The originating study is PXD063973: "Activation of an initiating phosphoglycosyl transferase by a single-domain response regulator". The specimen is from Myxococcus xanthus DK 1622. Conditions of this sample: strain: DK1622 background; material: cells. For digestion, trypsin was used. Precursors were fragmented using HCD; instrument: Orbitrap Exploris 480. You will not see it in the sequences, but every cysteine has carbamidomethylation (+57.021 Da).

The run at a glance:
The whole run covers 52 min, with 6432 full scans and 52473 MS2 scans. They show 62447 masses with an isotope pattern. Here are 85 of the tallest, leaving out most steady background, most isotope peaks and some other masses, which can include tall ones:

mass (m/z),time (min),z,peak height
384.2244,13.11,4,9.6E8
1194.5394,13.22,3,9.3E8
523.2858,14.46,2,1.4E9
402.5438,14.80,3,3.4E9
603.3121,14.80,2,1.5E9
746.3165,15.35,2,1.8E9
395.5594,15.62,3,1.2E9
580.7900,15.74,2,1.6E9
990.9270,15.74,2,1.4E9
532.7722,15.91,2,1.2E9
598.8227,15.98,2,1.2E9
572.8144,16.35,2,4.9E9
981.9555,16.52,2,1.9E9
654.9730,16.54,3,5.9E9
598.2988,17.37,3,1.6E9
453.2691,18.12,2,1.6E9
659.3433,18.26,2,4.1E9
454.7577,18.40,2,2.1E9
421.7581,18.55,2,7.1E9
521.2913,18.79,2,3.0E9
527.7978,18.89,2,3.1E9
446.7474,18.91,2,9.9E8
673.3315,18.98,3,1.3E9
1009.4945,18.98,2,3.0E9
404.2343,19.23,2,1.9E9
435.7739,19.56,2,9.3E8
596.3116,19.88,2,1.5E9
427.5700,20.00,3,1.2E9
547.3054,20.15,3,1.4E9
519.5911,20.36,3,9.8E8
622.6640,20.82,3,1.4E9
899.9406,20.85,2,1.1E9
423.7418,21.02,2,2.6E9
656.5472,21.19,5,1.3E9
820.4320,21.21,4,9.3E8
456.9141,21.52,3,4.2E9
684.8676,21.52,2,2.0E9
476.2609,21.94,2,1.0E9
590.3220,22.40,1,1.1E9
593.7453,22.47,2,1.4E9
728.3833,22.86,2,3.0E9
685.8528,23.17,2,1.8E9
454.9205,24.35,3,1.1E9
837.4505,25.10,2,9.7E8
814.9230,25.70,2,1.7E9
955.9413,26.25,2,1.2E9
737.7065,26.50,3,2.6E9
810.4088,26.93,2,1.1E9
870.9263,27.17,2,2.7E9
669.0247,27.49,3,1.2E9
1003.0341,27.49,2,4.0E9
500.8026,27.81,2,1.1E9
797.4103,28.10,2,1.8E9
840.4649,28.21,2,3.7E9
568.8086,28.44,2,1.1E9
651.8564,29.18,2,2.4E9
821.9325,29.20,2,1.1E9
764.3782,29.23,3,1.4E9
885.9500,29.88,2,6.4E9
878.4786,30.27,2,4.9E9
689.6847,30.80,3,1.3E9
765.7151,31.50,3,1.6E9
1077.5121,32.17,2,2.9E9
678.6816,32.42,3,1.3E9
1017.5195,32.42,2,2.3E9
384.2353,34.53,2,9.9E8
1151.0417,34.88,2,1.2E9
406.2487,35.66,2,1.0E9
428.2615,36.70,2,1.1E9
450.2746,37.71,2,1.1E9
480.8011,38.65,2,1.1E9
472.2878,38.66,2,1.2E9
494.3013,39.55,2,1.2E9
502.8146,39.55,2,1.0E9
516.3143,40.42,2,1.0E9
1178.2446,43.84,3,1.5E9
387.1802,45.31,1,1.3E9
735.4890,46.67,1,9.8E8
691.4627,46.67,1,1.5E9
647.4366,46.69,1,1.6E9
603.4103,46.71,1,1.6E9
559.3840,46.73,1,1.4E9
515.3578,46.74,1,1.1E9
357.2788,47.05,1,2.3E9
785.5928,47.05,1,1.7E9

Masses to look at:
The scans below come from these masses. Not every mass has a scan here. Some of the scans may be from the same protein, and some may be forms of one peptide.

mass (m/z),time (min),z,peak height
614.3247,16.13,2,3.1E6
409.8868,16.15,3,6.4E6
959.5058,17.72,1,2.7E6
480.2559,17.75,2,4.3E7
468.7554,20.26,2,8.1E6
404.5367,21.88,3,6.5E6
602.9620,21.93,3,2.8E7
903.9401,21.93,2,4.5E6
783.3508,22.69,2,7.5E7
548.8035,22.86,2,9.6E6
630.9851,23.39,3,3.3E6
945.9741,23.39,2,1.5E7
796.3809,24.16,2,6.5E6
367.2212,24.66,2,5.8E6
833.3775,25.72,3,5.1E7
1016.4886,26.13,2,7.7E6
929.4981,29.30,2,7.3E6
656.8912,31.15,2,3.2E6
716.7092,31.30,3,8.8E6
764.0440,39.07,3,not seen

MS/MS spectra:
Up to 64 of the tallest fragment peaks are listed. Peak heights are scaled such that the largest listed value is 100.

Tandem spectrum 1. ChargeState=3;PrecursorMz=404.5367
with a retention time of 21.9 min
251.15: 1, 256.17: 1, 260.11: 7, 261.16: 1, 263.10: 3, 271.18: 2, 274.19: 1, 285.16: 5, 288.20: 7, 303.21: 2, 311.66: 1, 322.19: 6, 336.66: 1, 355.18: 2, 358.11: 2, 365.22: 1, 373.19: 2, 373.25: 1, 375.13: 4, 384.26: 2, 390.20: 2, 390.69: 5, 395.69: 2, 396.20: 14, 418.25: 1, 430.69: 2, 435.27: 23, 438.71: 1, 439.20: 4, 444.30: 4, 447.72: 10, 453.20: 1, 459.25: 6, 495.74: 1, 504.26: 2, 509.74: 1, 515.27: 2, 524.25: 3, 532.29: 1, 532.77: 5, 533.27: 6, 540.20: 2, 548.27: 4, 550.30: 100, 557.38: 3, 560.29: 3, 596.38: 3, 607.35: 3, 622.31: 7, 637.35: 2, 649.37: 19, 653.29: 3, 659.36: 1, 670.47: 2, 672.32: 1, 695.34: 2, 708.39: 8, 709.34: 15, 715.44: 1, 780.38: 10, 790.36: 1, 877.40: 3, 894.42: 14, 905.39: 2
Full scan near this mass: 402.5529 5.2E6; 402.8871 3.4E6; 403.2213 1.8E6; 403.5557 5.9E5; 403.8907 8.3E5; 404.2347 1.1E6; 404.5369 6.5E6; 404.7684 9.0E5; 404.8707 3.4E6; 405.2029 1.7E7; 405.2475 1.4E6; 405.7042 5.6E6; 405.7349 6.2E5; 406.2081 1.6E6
Putative peptide: FGINASYHFR
Conf.: 99%
Other possibilities: nothing close
Protein: Outer membrane protein beta-barrel domain-containing protein (MXAN_7317, Q1CVZ3)
What each peak is:
* 322.19 = y2 +FR
* 459.25 = y3 +H
* 622.31 = y4 +Y
* 311.66 = y4++
* 709.34 = y5 +S
* 355.18 = y5++
* 780.38 = y6 +A
* 390.69 = y6++
* 894.42 = y7 +N
* 447.72 = y7++
* 504.26 = y8++ +I
* 532.77 = y9++ +G
* 877.40 = y7-NH3
* 438.71 = y7-H2O++
* 439.20 = y7-NH3++
* 495.74 = y8-NH3++
* 524.25 = y9-NH3++
* 285.16 = GIN internal
* 533.27 = y9++ iso1

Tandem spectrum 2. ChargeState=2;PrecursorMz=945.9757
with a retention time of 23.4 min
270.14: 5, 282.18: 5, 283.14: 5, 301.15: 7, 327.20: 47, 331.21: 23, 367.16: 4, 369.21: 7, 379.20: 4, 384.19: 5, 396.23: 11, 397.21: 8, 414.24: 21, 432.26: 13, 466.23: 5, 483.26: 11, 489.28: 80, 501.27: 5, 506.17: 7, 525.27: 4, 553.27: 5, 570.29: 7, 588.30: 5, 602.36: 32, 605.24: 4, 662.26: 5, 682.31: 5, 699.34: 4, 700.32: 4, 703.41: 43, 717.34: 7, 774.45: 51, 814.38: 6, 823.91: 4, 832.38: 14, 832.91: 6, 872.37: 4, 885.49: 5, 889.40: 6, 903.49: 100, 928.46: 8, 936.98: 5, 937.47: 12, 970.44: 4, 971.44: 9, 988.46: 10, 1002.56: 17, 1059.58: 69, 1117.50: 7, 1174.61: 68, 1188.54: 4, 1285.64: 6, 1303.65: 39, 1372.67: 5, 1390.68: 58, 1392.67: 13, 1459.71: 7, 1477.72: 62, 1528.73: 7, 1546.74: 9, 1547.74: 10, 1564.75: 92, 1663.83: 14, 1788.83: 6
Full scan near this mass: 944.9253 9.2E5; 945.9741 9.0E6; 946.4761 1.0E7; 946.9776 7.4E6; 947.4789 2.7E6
Putative peptide: LNVSSSEDGVEATIGTGVR
Conf.: 99%
Other possibilities: nothing close
Protein: Outer membrane protein beta-barrel domain-containing protein (MXAN_7317, Q1CVZ3)
What each peak is:
* 331.21 = y3 +GVR
* 432.26 = y4 +T
* 489.28 = y5 +G
* 602.36 = y6 +I
* 703.41 = y7 +T
* 774.45 = y8 +A
* 903.49 = y9 +E
* 1002.56 = y10 +V
* 1059.58 = y11 +G
* 1174.61 = y12 +D
* 1303.65 = y13 +E
* 1390.68 = y14 +S
* 1477.72 = y15 +S
* 1564.75 = y16 +S
* 1663.83 = y17 +V
* 327.20 = b3 +LNV
* 414.24 = b4 +S
* 501.27 = b5 +S
* 588.30 = b6 +S
* 717.34 = b7 +E
* 889.40 = b9 +DG
* 988.46 = b10 +V
* 1117.50 = b11 +E
* 1188.54 = b12 +A
* 1285.64 = y13-H2O
* 1372.67 = y14-H2O
* 1546.74 = y16-H2O
* 396.23 = b4-H2O
* 397.21 = b4-NH3
* 483.26 = b5-H2O
* 570.29 = b6-H2O
* 699.34 = b7-H2O
* 872.37 = b9-NH3
* 970.44 = b10-H2O
* 971.44 = b10-NH3
* 937.47 = parent-NH3++
* 283.14 = NVS-H2O internal
* 301.15 = NVS internal
* 1547.74 = y16-H2O iso1

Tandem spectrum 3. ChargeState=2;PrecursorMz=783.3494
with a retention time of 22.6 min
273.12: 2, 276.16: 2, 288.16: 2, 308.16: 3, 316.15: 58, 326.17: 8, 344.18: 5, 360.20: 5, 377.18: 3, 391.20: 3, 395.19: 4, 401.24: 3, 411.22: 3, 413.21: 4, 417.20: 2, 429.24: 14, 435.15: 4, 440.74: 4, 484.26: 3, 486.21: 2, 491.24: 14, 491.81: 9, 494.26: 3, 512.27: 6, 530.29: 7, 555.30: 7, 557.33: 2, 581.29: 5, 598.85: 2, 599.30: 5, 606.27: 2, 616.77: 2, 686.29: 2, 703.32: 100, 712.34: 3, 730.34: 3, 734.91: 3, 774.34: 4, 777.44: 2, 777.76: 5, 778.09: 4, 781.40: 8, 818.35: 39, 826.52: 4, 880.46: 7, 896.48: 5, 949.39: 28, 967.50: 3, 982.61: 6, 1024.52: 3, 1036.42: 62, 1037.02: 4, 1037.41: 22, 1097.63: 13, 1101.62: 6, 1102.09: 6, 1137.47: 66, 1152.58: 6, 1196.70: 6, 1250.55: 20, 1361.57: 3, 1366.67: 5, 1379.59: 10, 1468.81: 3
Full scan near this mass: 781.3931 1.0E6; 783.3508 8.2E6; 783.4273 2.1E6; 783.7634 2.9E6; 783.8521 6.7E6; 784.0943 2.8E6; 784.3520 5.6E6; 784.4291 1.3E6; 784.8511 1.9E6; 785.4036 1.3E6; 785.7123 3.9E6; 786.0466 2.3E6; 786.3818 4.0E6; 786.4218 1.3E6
Putative peptide: SVELTSMDPDMQGR
Conf.: 99%
Other possibilities: nothing close
Protein: Uncharacterized protein (MXAN_0742, Q1DEB5)
What each peak is:
* 360.20 = y3 +QGR
* 491.24 = y4 +M
* 606.27 = y5 +D
* 703.32 = y6 +P
* 818.35 = y7 +D
* 949.39 = y8 +M
* 1036.42 = y9 +S
* 1137.47 = y10 +T
* 1250.55 = y11 +L
* 1379.59 = y12 +E
* 316.15 = b3 +SVE
* 429.24 = b4 +L
* 530.29 = b5 +T
* 686.29 = y6-NH3
* 616.77 = y11-H2O++
* 411.22 = b4-H2O
* 512.27 = b5-H2O
* 599.30 = b6-H2O
* 730.34 = b7-H2O
* 288.16 = a3
* 401.24 = a4
* 774.34 = parent-H2O++
* 326.17 = ELT-H2O internal
* 344.18 = ELT internal
* 435.15 = TSMD internal
Probable co-eluting peptide: GRLNNPEVSGQVDGVLRPALEK, charge 3, m/z 783.43; its peaks: y2 276.16, b5 555.30, y5 557.33, b7 781.40, y7 826.52, b8 880.46, b9 967.50, y9 982.61, b10 1024.52, y10 1097.63, b11 1152.58, y11 1196.70, b13 1366.67, y14 1468.81

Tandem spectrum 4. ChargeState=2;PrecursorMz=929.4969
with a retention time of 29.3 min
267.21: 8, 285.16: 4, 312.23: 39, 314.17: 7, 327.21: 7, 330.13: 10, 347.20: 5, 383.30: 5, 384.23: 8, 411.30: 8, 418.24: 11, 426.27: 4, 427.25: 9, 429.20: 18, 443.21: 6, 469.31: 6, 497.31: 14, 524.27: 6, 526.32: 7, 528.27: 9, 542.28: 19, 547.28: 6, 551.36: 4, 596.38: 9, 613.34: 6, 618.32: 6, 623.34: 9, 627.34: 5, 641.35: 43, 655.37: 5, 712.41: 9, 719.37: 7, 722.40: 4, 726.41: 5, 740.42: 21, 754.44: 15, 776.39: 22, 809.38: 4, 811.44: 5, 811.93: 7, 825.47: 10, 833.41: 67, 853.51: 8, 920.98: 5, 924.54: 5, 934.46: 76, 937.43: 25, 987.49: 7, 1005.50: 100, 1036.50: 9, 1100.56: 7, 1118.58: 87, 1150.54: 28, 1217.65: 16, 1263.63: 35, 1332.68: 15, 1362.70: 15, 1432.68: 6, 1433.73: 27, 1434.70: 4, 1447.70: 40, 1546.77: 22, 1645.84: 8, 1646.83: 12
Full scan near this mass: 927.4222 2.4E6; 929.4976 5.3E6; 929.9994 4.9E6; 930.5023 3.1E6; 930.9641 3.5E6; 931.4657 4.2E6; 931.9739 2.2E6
Putative peptide: VLVVDDVLATGGTAEATAR
Conf.: 99%
Other possibilities: nothing close
Protein: Adenine phosphoribosyltransferase (apt, Q1D1H1)
What each peak is:
* 347.20 = y3 +TAR
* 418.24 = y4 +A
* 547.28 = y5 +E
* 618.32 = y6 +A
* 719.37 = y7 +T
* 776.39 = y8 +G
* 833.41 = y9 +G
* 934.46 = y10 +T
* 1005.50 = y11 +A
* 1118.58 = y12 +L
* 1217.65 = y13 +V
* 1332.68 = y14 +D
* 1447.70 = y15 +D
* 1546.77 = y16 +V
* 1645.84 = y17 +V
* 312.23 = b3 +VLV
* 411.30 = b4 +V
* 526.32 = b5 +D
* 641.35 = b6 +D
* 740.42 = b7 +V
* 853.51 = b8 +L
* 924.54 = b9 +A
* 987.49 = y11-H2O
* 623.34 = b6-H2O
* 722.40 = b7-H2O
* 383.30 = a4
* 920.98 = parent-NH3++
* 314.17 = VVD internal
* 330.13 = VDD internal
* 427.25 = LVVD internal
* 429.20 = VVDD internal
* 443.21 = DDVL internal
Probable co-eluting peptide: LVGGVAVINVGAATETEMK, charge 2, m/z 930.00; its peaks: b5 426.27, b6 497.31, b7 596.38, y9 937.43, y10 1036.50, y11 1150.54, y12 1263.63, y13 1362.70, y14 1433.73

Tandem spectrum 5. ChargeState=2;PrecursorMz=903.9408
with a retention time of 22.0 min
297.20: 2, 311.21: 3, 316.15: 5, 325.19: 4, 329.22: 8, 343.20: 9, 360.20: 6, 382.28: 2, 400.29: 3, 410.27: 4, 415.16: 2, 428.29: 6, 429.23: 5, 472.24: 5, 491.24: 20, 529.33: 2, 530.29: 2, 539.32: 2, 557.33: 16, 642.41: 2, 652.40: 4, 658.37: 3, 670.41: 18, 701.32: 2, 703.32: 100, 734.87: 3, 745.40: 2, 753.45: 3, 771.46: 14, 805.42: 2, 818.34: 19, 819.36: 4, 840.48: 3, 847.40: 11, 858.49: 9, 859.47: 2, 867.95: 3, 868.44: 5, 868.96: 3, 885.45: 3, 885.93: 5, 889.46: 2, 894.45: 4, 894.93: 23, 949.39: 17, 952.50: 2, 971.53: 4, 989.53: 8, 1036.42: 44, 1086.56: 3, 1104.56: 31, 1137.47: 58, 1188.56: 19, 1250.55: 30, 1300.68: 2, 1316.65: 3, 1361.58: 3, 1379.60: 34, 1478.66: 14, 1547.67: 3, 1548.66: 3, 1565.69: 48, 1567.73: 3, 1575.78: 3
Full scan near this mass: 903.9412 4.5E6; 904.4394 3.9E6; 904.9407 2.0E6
Relative to scan 3, the neutral mass is about 241.18 Da heavier. The peaks in common include that scan's y4, y6, y7, y8, y9, y10, y11 and y12. Shifted by that mass: that scan's b3 to 557.33 (b5 here), b4 to 670.41 (b6 here), b5 to 771.46 (b7 here).
Putative peptide: LKSVELTSMDPDMQGR
Conf.: 99%
Other possibilities: nothing close
Protein: Uncharacterized protein (MXAN_0742, Q1DEB5)
What each peak is:
* 360.20 = y3 +QGR
* 491.24 = y4 +M
* 703.32 = y6 +PD
* 818.34 = y7 +D
* 949.39 = y8 +M
* 1036.42 = y9 +S
* 1137.47 = y10 +T
* 1250.55 = y11 +L
* 1379.60 = y12 +E
* 1478.66 = y13 +V
* 1565.69 = y14 +S
* 847.40 = y15++ +K
* 329.22 = b3 +LKS
* 428.29 = b4 +V
* 557.33 = b5 +E
* 670.41 = b6 +L
* 771.46 = b7 +T
* 858.49 = b8 +S
* 989.53 = b9 +M
* 1104.56 = b10 +D
* 1316.65 = b12 +PD
* 1361.58 = y12-H2O
* 1548.66 = y14-NH3
* 311.21 = b3-H2O
* 410.27 = b4-H2O
* 539.32 = b5-H2O
* 652.40 = b6-H2O
* 753.45 = b7-H2O
* 840.48 = b8-H2O
* 971.53 = b9-H2O
* 400.29 = a4
* 529.33 = a5
* 642.41 = a6
* 894.93 = parent-H2O++
* 316.15 = SVE internal
* 429.23 = SVEL internal

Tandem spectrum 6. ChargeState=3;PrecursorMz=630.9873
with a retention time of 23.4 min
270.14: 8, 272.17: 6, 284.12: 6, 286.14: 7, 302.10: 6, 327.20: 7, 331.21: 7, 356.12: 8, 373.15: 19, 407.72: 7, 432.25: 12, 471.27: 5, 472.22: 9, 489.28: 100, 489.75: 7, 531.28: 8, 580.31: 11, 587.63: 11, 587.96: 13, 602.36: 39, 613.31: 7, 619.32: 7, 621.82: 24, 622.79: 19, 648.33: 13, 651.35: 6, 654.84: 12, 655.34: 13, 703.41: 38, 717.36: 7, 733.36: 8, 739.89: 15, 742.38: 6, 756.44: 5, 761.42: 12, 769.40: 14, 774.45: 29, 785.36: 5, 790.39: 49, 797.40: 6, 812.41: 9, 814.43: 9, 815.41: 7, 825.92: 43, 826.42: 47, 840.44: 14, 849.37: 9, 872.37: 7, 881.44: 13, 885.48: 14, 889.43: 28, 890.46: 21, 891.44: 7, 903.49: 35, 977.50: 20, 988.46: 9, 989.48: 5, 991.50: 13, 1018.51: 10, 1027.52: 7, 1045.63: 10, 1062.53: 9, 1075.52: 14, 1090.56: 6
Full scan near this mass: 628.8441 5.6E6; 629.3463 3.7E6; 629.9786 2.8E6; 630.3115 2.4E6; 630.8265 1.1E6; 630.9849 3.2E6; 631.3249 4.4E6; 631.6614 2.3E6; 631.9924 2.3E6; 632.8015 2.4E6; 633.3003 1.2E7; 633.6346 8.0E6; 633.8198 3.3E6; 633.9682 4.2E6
The same neutral mass as scan 2, at another charge and at about the same time. Shared peaks include that scan's b10, y3, y4, y5, y6, y7, y8 and y9.
Putative peptide: LNVSSSEDGVEATIGTGVR
Conf.: 99%
Other possibilities: nothing close
Protein: Outer membrane protein beta-barrel domain-containing protein (MXAN_7317, Q1CVZ3)
What each peak is:
* 331.21 = y3 +GVR
* 432.25 = y4 +T
* 489.28 = y5 +G
* 602.36 = y6 +I
* 703.41 = y7 +T
* 774.45 = y8 +A
* 903.49 = y9 +E
* 889.43 = y18++
* 327.20 = b3 +LNV
* 988.46 = b10
* 471.27 = y5-H2O
* 756.44 = y8-H2O
* 885.48 = y9-H2O
* 872.37 = b9-NH3
* 286.14 = GVE internal
* 302.10 = EDG internal
Probable co-eluting peptide: LQGDGLAFIHAGGTLHER, charge 3, m/z 631.33; its peaks: b7 655.34, y7 769.40, y8 840.44, y9 977.50

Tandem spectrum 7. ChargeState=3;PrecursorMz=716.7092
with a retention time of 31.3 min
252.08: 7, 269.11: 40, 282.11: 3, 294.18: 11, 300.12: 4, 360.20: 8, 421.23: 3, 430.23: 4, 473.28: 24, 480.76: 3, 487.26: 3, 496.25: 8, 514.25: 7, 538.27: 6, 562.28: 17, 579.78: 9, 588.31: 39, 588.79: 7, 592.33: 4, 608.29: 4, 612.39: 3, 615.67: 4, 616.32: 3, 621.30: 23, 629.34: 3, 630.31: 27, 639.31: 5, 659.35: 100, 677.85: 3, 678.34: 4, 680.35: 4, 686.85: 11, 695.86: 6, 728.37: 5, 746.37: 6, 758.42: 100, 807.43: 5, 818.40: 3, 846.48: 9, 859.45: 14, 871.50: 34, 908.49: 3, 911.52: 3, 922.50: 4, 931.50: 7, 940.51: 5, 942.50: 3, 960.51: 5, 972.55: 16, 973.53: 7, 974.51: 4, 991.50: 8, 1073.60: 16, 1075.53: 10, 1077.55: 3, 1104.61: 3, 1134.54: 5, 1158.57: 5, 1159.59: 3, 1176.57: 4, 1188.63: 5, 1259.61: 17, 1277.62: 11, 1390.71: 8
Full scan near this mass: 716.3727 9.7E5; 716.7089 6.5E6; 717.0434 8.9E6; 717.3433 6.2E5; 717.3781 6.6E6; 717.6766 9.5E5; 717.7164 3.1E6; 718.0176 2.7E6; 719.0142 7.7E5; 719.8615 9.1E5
Putative peptide: MHPPVPSLTDTTLVADLNAR
Conf.: 99%
Other possibilities: nothing close
Protein: Adenine phosphoribosyltransferase (apt, Q1D1H1)
What each peak is:
* 360.20 = y3 +NAR
* 473.28 = y4 +L
* 588.31 = y5 +D
* 659.35 = y6 +A
* 758.42 = y7 +V
* 871.50 = y8 +L
* 972.55 = y9 +T
* 1073.60 = y10 +T
* 1188.63 = y11 +D
* 940.51 = y18++
* 269.11 = b2 +MH
* 562.28 = b5 +PPV
* 746.37 = b7 +PS
* 859.45 = b8 +L
* 430.23 = b8++
* 960.51 = b9 +T
* 480.76 = b9++
* 1075.53 = b10 +D
* 538.27 = b10++
* 1176.57 = b11 +T
* 588.79 = b11++
* 1277.62 = b12 +T
* 639.31 = b12++
* 1390.71 = b13 +L
* 695.86 = b13++
* 931.50 = y18-H2O++
* 421.23 = b8-H2O++
* 942.50 = b9-H2O
* 1158.57 = b11-H2O
* 579.78 = b11-H2O++
* 1259.61 = b12-H2O
* 630.31 = b12-H2O++
* 686.85 = b13-H2O++
* 294.18 = PPV internal
* 514.25 = PSLTD internal

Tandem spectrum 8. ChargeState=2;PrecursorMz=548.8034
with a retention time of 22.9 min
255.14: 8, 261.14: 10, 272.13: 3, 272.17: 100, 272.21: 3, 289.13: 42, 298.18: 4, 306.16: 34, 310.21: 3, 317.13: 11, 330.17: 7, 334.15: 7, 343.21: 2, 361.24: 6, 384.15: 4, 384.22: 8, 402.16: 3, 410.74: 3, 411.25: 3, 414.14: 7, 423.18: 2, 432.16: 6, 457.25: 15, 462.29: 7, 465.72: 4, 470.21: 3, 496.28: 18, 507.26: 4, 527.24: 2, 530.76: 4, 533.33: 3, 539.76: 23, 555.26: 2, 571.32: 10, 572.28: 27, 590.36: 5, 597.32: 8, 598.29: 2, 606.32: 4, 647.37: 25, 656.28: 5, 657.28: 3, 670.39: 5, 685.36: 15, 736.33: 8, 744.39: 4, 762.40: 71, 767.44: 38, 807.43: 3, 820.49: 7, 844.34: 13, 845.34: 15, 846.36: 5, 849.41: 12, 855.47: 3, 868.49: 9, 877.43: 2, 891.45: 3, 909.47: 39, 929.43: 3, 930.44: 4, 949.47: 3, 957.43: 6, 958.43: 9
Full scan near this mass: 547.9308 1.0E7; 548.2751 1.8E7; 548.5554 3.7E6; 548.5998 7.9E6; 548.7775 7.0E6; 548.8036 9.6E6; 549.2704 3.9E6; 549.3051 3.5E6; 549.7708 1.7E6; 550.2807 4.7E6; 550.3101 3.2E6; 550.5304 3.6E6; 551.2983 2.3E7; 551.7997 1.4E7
Putative peptide: DITPVLADPR
Conf.: 99%
Other possibilities: nothing close
Protein: Adenine phosphoribosyltransferase (apt, Q1D1H1)
What each peak is:
* 272.17 = y2 +PR
* 571.32 = y5 +LAD
* 670.39 = y6 +V
* 767.44 = y7 +P
* 384.22 = y7++
* 868.49 = y8 +T
* 330.17 = b3 +DIT
* 255.14 = y2-NH3
* 807.43 = b8-H2O
* 298.18 = TPV internal
* 310.21 = PVL internal
* 496.28 = PVLAD internal
Probable co-eluting peptide: AGGHFGEMGLIDNAPR, charge 3, m/z 547.93; its peaks: y3 343.21, y4 457.25, b5 470.21, y5 572.28, b7 656.28, y6 685.36, b9 844.34, y8 855.47, b10 957.43

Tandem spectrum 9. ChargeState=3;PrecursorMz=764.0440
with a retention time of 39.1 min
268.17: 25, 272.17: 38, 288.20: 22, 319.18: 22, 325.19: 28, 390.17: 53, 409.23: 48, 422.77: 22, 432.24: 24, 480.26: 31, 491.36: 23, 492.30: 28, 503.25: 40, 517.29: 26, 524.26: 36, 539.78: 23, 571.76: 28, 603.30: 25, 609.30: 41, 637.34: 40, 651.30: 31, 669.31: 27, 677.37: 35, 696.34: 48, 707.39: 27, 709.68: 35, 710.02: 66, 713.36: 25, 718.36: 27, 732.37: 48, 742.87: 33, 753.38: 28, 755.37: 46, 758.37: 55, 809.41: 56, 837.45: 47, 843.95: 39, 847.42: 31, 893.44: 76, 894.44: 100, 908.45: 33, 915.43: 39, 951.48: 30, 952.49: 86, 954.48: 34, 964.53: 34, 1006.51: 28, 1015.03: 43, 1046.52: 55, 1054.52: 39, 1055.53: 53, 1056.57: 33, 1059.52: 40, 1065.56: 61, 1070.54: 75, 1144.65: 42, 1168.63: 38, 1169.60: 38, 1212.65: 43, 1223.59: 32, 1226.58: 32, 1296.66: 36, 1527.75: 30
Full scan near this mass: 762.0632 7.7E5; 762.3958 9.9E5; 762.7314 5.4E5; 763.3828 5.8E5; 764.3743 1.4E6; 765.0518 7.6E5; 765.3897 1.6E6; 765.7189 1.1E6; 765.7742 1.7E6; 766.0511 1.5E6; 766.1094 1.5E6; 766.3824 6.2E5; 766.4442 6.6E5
Putative peptide: YPELPEDAYFLDSLLDHPR
Conf.: 90%
Other possibilities: nothing close
Protein: Uncharacterized protein (MXAN_0742, Q1DEB5)
What each peak is:
* 272.17 = y2 +PR
* 409.23 = y3 +H
* 524.26 = y4 +D
* 637.34 = y5 +L
* 319.18 = y5++
* 837.45 = y7 +SL
* 952.49 = y8 +D
* 1065.56 = y9 +L
* 1212.65 = y10 +F
* 894.44 = y15++
* 390.17 = b3 +YPE
* 503.25 = b4 +L
* 915.43 = b8
* 1006.51 = y17-H2O++
* 1055.53 = y18-NH3++
* 758.37 = parent-NH3+++

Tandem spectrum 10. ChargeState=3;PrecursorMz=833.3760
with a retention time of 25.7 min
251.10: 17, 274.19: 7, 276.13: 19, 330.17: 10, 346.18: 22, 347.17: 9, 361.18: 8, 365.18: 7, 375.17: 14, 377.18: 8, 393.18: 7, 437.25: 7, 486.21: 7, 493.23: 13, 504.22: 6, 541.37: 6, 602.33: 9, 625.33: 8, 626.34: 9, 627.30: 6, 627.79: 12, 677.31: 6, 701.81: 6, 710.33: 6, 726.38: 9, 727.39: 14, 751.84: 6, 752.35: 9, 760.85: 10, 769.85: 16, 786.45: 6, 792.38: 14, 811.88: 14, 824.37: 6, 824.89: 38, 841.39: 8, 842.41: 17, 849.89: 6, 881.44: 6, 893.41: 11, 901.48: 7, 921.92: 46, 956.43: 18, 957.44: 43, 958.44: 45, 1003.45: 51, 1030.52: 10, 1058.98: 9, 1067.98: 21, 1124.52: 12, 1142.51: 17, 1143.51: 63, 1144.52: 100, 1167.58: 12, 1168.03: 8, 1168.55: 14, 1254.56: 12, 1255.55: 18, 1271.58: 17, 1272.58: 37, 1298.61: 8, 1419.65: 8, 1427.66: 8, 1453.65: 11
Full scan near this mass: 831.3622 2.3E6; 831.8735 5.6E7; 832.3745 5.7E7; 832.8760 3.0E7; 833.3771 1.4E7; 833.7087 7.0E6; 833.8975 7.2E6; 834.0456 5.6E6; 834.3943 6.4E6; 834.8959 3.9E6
Putative peptide: YSLEYGSDGVEMHEDAILQGER
Conf.: 99%
Other possibilities: nothing close
Protein: Adenine phosphoribosyltransferase (apt, Q1D1H1)
What each peak is:
* 361.18 = y3 +GER
* 602.33 = y5 +LQ
* 786.45 = y7 +AI
* 901.48 = y8 +D
* 1030.52 = y9 +E
* 1167.58 = y10 +H
* 1298.61 = y11 +M
* 1427.66 = y12 +E
* 792.38 = y14++ +GV
* 849.89 = y15++ +D
* 893.41 = y16++ +S
* 921.92 = y17++ +G
* 1003.45 = y18++ +Y
* 1067.98 = y19++ +E
* 1124.52 = y20++ +L
* 1168.03 = y21++ +S
* 251.10 = b2 +YS
* 493.23 = b4 +LE
* 1058.98 = y19-H2O++
* 346.18 = b3-H2O
* 330.17 = SLE internal
* 1168.55 = y21++ iso1
Probable co-eluting peptide: GSTFQWDDTSTYVR, charge 2, m/z 831.87; its peaks: y2 274.19, b4 393.18, y3 437.25, y5 625.33, y6 726.38, y8 956.43, y9 1142.51

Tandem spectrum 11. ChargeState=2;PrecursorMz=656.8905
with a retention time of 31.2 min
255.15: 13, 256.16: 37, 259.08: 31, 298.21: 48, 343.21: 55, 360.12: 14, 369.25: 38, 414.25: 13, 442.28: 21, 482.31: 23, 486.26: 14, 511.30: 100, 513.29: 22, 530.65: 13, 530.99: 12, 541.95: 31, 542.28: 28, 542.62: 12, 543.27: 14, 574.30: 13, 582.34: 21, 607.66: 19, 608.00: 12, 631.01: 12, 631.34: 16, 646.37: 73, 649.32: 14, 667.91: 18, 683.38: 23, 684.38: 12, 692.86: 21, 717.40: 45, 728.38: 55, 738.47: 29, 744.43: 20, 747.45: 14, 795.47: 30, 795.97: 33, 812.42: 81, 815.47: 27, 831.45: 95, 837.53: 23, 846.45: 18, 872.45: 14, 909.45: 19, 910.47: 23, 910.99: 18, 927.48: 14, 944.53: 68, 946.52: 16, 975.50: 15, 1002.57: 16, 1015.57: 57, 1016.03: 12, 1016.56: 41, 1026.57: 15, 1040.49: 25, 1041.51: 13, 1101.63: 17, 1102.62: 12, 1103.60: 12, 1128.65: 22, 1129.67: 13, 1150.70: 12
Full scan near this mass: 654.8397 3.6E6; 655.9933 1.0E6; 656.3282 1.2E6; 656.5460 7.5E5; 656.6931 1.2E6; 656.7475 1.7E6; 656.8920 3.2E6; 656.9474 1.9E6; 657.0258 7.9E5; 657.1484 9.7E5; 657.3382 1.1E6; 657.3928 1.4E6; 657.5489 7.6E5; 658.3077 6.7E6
Putative peptide: IALALNAGFVPAR
Conf.: 99%
Other possibilities: nothing close
Protein: Adenine phosphoribosyltransferase (apt, Q1D1H1)
What each peak is:
* 343.21 = y3 +PAR
* 442.28 = y4 +V
* 646.37 = y6 +GF
* 717.40 = y7 +A
* 831.45 = y8 +N
* 944.53 = y9 +L
* 1015.57 = y10 +A
* 1128.65 = y11 +L
* 298.21 = b3 +IAL
* 369.25 = b4 +A

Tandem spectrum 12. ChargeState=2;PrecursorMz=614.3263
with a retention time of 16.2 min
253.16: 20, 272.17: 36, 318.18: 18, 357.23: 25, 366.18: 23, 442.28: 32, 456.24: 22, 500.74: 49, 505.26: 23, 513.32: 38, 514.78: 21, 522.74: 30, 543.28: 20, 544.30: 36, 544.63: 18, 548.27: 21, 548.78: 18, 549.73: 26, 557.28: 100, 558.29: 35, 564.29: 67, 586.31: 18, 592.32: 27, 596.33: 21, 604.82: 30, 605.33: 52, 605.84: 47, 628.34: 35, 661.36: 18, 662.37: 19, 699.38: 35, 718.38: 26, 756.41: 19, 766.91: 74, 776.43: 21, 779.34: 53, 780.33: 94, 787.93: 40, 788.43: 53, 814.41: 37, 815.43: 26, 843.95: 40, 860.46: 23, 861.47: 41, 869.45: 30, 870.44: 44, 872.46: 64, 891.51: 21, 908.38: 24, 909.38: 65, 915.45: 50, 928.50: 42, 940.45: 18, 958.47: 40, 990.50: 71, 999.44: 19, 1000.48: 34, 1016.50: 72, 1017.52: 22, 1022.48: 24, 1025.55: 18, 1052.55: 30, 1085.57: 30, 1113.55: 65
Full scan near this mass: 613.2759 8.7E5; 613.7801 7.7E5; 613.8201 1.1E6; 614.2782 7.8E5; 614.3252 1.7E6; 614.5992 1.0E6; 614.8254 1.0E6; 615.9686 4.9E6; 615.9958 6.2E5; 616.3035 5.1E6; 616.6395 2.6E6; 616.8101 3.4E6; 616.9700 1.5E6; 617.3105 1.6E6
Putative peptide: LPTTDADAPAVR picked at isotope +1
Conf.: 99%
Other possibilities: nothing close
Protein: histidine kinase (MXAN_0314, Q1DFH9)
What each peak is:
* 442.28 = y4
* 513.32 = y5 +A
* 628.34 = y6 +D
* 699.38 = y7 +A
* 814.41 = y8 +D
* 915.45 = y9 +T
* 1016.50 = y10 +T
* 1113.55 = y11 +P
* 557.28 = y11++
* 548.27 = y11-H2O++
* 604.82 = parent-H2O++

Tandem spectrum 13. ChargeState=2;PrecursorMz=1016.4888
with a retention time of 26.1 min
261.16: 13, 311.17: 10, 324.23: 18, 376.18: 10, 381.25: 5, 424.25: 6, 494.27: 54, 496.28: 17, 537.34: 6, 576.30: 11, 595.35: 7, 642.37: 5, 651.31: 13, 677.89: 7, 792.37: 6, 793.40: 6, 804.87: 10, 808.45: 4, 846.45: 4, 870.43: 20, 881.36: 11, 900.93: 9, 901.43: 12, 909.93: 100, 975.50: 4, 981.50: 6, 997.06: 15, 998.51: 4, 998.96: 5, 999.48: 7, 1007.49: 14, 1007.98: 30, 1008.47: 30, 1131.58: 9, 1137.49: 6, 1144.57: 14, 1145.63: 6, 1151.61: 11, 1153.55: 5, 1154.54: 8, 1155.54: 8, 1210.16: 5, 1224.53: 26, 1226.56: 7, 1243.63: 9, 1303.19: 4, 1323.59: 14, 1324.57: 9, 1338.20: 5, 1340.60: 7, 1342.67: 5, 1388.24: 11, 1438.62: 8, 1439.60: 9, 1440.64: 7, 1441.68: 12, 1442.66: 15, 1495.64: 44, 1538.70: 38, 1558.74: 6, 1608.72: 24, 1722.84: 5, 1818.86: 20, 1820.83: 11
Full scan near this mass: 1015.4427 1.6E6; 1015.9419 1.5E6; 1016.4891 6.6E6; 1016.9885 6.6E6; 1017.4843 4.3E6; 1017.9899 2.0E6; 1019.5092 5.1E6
Putative peptide: NVPIIGDVSESESESIDNK
Conf.: 99%
Other possibilities: nothing close
Protein: Outer membrane protein beta-barrel domain-containing protein (MXAN_7317, Q1CVZ3)
What each peak is:
* 261.16 = y2 +NK
* 376.18 = y3 +D
* 576.30 = y5 +SI
* 792.37 = y7 +SE
* 1137.49 = y10 +ESE
* 1224.53 = y11 +S
* 1323.59 = y12 +V
* 1438.62 = y13 +D
* 1495.64 = y14 +G
* 1608.72 = y15 +I
* 804.87 = y15++
* 1818.86 = y17 +PI
* 909.93 = y17++
* 311.17 = b3 +NVP
* 424.25 = b4 +I
* 537.34 = b5 +I
* 808.45 = b8 +GDV
* 900.93 = y17-H2O++
* 901.43 = y17-NH3++
* 1007.49 = parent-H2O++
* 1007.98 = parent-NH3++
* 324.23 = PII internal
* 381.25 = PIIG internal
* 496.28 = PIIGD internal

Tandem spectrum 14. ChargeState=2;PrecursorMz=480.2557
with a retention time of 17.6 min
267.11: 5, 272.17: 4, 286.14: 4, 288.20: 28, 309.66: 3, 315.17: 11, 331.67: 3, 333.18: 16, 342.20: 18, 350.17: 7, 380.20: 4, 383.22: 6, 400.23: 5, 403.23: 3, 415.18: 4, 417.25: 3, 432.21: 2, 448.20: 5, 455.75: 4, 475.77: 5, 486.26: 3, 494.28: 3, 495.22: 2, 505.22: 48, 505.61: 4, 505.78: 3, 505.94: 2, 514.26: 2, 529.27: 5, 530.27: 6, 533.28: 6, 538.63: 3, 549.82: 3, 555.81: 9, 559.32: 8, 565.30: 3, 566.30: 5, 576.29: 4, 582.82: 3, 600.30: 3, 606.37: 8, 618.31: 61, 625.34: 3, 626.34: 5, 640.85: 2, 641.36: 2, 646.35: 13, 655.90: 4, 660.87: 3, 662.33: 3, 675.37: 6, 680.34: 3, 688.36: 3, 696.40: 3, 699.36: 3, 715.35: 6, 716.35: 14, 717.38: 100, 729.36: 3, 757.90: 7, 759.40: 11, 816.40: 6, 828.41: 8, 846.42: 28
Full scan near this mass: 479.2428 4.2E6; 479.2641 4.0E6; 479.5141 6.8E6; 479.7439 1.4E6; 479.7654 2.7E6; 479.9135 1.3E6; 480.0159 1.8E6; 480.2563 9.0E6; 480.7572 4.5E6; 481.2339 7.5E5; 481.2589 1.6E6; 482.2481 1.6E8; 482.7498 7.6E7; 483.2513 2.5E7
Putative peptide: LEVLGDEGK
Conf.: 99%
Other possibilities: nothing close
Protein: Uncharacterized protein (MXAN_0742, Q1DEB5)
What each peak is:
* 333.18 = y3 +EGK
* 448.20 = y4 +D
* 505.22 = y5 +G
* 618.31 = y6 +L
* 309.66 = y6++
* 717.38 = y7 +V
* 846.42 = y8 +E
* 342.20 = b3 +LEV
* 315.17 = y3-H2O
* 600.30 = y6-H2O
* 699.36 = y7-H2O
* 828.41 = y8-H2O
* 286.14 = LGD internal
* 415.18 = LGDE internal

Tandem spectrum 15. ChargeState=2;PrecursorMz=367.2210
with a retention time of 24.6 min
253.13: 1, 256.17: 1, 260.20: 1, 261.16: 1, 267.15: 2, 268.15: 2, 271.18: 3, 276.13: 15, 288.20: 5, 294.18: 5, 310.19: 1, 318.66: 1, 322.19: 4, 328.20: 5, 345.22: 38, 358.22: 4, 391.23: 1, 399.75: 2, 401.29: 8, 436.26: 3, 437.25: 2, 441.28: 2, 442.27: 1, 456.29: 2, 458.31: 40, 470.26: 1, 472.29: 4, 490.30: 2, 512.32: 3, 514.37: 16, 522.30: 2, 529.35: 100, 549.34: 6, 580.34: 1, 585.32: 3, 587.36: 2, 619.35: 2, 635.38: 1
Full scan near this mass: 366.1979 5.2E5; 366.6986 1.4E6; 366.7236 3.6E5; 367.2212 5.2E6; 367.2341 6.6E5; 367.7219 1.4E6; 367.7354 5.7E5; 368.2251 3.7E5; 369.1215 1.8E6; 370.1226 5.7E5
Putative peptide: GFALGLR
Conf.: 99%
Other possibilities: nothing close
Protein: Outer membrane protein beta-barrel domain-containing protein (MXAN_7317, Q1CVZ3)
What each peak is:
* 288.20 = y2 +LR
* 345.22 = y3 +G
* 458.31 = y4 +L
* 529.35 = y5 +A
* 276.13 = b3 +GFA
* 271.18 = y2-NH3
* 328.20 = y3-NH3
* 512.32 = y5-NH3
* 358.22 = parent-H2O++

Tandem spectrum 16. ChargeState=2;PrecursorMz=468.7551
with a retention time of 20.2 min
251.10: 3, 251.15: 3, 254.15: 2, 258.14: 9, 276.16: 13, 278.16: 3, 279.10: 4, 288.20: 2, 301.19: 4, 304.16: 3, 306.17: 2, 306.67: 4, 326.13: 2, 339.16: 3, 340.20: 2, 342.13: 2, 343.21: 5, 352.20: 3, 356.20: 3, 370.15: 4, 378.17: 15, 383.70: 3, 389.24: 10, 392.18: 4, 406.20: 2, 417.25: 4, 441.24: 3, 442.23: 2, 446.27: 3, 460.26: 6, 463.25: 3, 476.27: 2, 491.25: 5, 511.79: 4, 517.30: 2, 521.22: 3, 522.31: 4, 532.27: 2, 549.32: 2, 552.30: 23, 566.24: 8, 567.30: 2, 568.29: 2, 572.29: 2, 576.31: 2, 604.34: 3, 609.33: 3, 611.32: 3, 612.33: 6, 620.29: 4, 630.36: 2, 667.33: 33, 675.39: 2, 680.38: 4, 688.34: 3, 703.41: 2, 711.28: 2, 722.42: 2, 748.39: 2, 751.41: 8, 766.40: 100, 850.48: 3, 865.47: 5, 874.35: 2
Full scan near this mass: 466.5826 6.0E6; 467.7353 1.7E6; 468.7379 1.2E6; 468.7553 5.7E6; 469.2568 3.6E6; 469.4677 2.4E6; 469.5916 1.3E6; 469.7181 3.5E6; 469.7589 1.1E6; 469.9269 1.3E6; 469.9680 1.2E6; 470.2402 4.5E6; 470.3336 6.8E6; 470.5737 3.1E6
Putative peptide: AVVDYLEK
Conf.: 99%
Other possibilities: nothing close
Protein: Uncharacterized protein (MXAN_0742, Q1DEB5)
What each peak is:
* 276.16 = y2 +EK
* 389.24 = y3 +L
* 552.30 = y4 +Y
* 667.33 = y5 +D
* 766.40 = y6 +V
* 383.70 = y6++
* 865.47 = y7 +V
* 258.14 = y2-H2O
* 748.39 = y6-H2O
* 251.10 = DY-CO internal
* 279.10 = DY internal
* 378.17 = VDY internal
* 392.18 = DYL internal
* 406.20 = YLE internal
* 491.25 = VDYL internal
* 521.22 = DYLE internal

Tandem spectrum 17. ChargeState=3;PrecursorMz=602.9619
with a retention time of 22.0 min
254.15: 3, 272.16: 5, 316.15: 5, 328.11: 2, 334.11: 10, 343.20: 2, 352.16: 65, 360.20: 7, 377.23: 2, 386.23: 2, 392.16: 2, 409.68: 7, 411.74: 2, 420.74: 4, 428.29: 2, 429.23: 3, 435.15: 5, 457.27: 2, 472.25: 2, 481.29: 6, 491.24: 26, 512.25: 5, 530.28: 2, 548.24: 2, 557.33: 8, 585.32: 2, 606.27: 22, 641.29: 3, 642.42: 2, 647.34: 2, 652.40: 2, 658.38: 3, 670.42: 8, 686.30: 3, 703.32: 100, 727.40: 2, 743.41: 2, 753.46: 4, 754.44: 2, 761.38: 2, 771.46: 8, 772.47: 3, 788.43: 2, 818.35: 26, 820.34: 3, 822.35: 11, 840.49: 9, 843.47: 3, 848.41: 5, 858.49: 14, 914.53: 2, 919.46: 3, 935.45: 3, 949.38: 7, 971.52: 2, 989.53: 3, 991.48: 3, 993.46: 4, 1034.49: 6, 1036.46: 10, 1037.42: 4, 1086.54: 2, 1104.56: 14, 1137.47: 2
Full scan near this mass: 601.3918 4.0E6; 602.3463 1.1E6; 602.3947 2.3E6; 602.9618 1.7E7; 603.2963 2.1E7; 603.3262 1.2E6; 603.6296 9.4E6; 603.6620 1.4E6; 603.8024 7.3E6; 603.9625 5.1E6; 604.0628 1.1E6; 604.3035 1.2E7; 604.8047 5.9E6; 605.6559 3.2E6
Same neutral mass as scan 5, in a different charge state and at about the same time. Recurring here: that scan's b9, b10, y3, y4, y6, y7, y8 and y10.
Putative peptide: LKSVELTSMDPDMQGR
Conf.: 99%
Other possibilities: nothing close
Protein: Uncharacterized protein (MXAN_0742, Q1DEB5)
What each peak is:
* 360.20 = y3 +QGR
* 491.24 = y4 +M
* 606.27 = y5 +D
* 703.32 = y6 +P
* 352.16 = y6++
* 818.35 = y7 +D
* 409.68 = y7++
* 949.38 = y8 +M
* 1137.47 = y10 +TS
* 428.29 = b4
* 557.33 = b5 +E
* 670.42 = b6 +L
* 771.46 = b7 +T
* 386.23 = b7++
* 858.49 = b8 +S
* 989.53 = b9 +M
* 1104.56 = b10 +D
* 686.30 = y6-NH3
* 652.40 = b6-H2O
* 753.46 = b7-H2O
* 754.44 = b7-NH3
* 377.23 = b7-H2O++
* 840.49 = b8-H2O
* 420.74 = b8-H2O++
* 971.52 = b9-H2O
* 1086.54 = b10-H2O
* 642.42 = a6
* 316.15 = SVE internal
* 328.11 = DPD internal
* 334.11 = SMD internal
* 429.23 = SVEL internal
* 435.15 = TSMD internal

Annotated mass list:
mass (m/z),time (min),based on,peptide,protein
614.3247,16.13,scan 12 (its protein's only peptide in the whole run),LPTTDADAPAVR picked at isotope +1,histidine kinase (Q1DFH9) (rests on one peptide)
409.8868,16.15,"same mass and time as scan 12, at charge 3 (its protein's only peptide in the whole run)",LPTTDADAPAVR picked at isotope +1,histidine kinase (Q1DFH9) (rests on one peptide)
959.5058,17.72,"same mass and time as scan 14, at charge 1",LEVLGDEGK,Uncharacterized protein (Q1DEB5)
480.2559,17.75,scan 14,LEVLGDEGK,Uncharacterized protein (Q1DEB5)
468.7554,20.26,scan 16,AVVDYLEK,Uncharacterized protein (Q1DEB5)
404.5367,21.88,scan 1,FGINASYHFR,Outer membrane protein beta-barrel domain-containing protein (Q1CVZ3)
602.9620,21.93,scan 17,LKSVELTSMDPDMQGR,Uncharacterized protein (Q1DEB5)
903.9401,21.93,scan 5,LKSVELTSMDPDMQGR,Uncharacterized protein (Q1DEB5)
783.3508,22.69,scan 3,SVELTSMDPDMQGR,Uncharacterized protein (Q1DEB5)
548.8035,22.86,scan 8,DITPVLADPR,apt
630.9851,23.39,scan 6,LNVSSSEDGVEATIGTGVR,Outer membrane protein beta-barrel domain-containing protein (Q1CVZ3)
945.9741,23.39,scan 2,LNVSSSEDGVEATIGTGVR,Outer membrane protein beta-barrel domain-containing protein (Q1CVZ3)
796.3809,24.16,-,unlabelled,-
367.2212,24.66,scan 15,GFALGLR,Outer membrane protein beta-barrel domain-containing protein (Q1CVZ3)
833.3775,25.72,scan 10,YSLEYGSDGVEMHEDAILQGER,apt
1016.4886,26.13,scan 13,NVPIIGDVSESESESIDNK,Outer membrane protein beta-barrel domain-containing protein (Q1CVZ3)
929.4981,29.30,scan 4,VLVVDDVLATGGTAEATAR,apt
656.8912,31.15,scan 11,IALALNAGFVPAR,apt
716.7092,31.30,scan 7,MHPPVPSLTDTTLVADLNAR,apt
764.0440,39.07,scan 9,YPELPEDAYFLDSLLDHPR,Uncharacterized protein (Q1DEB5)

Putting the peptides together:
- Scans 1, 2, 6, 13 and 15: 4 peptides of Outer membrane protein beta-barrel domain-containing protein (MXAN_7317, Q1CVZ3). These scans cover residues 35-41, 114-123, 143-161 and 204-222 of its 238 residues.
- Scans 3, 5, 9, 14, 16 and 17: 5 peptides of Uncharacterized protein (MXAN_0742, Q1DEB5). These scans cover residues 103-129, 140-148 and 161-176 of its 186 residues.
- Scans 4, 7, 8, 10 and 11: 5 peptides of Adenine phosphoribosyltransferase (apt, Q1D1H1). These scans cover residues 1-20, 36-45, 80-92 and 106-146 of its 184 residues.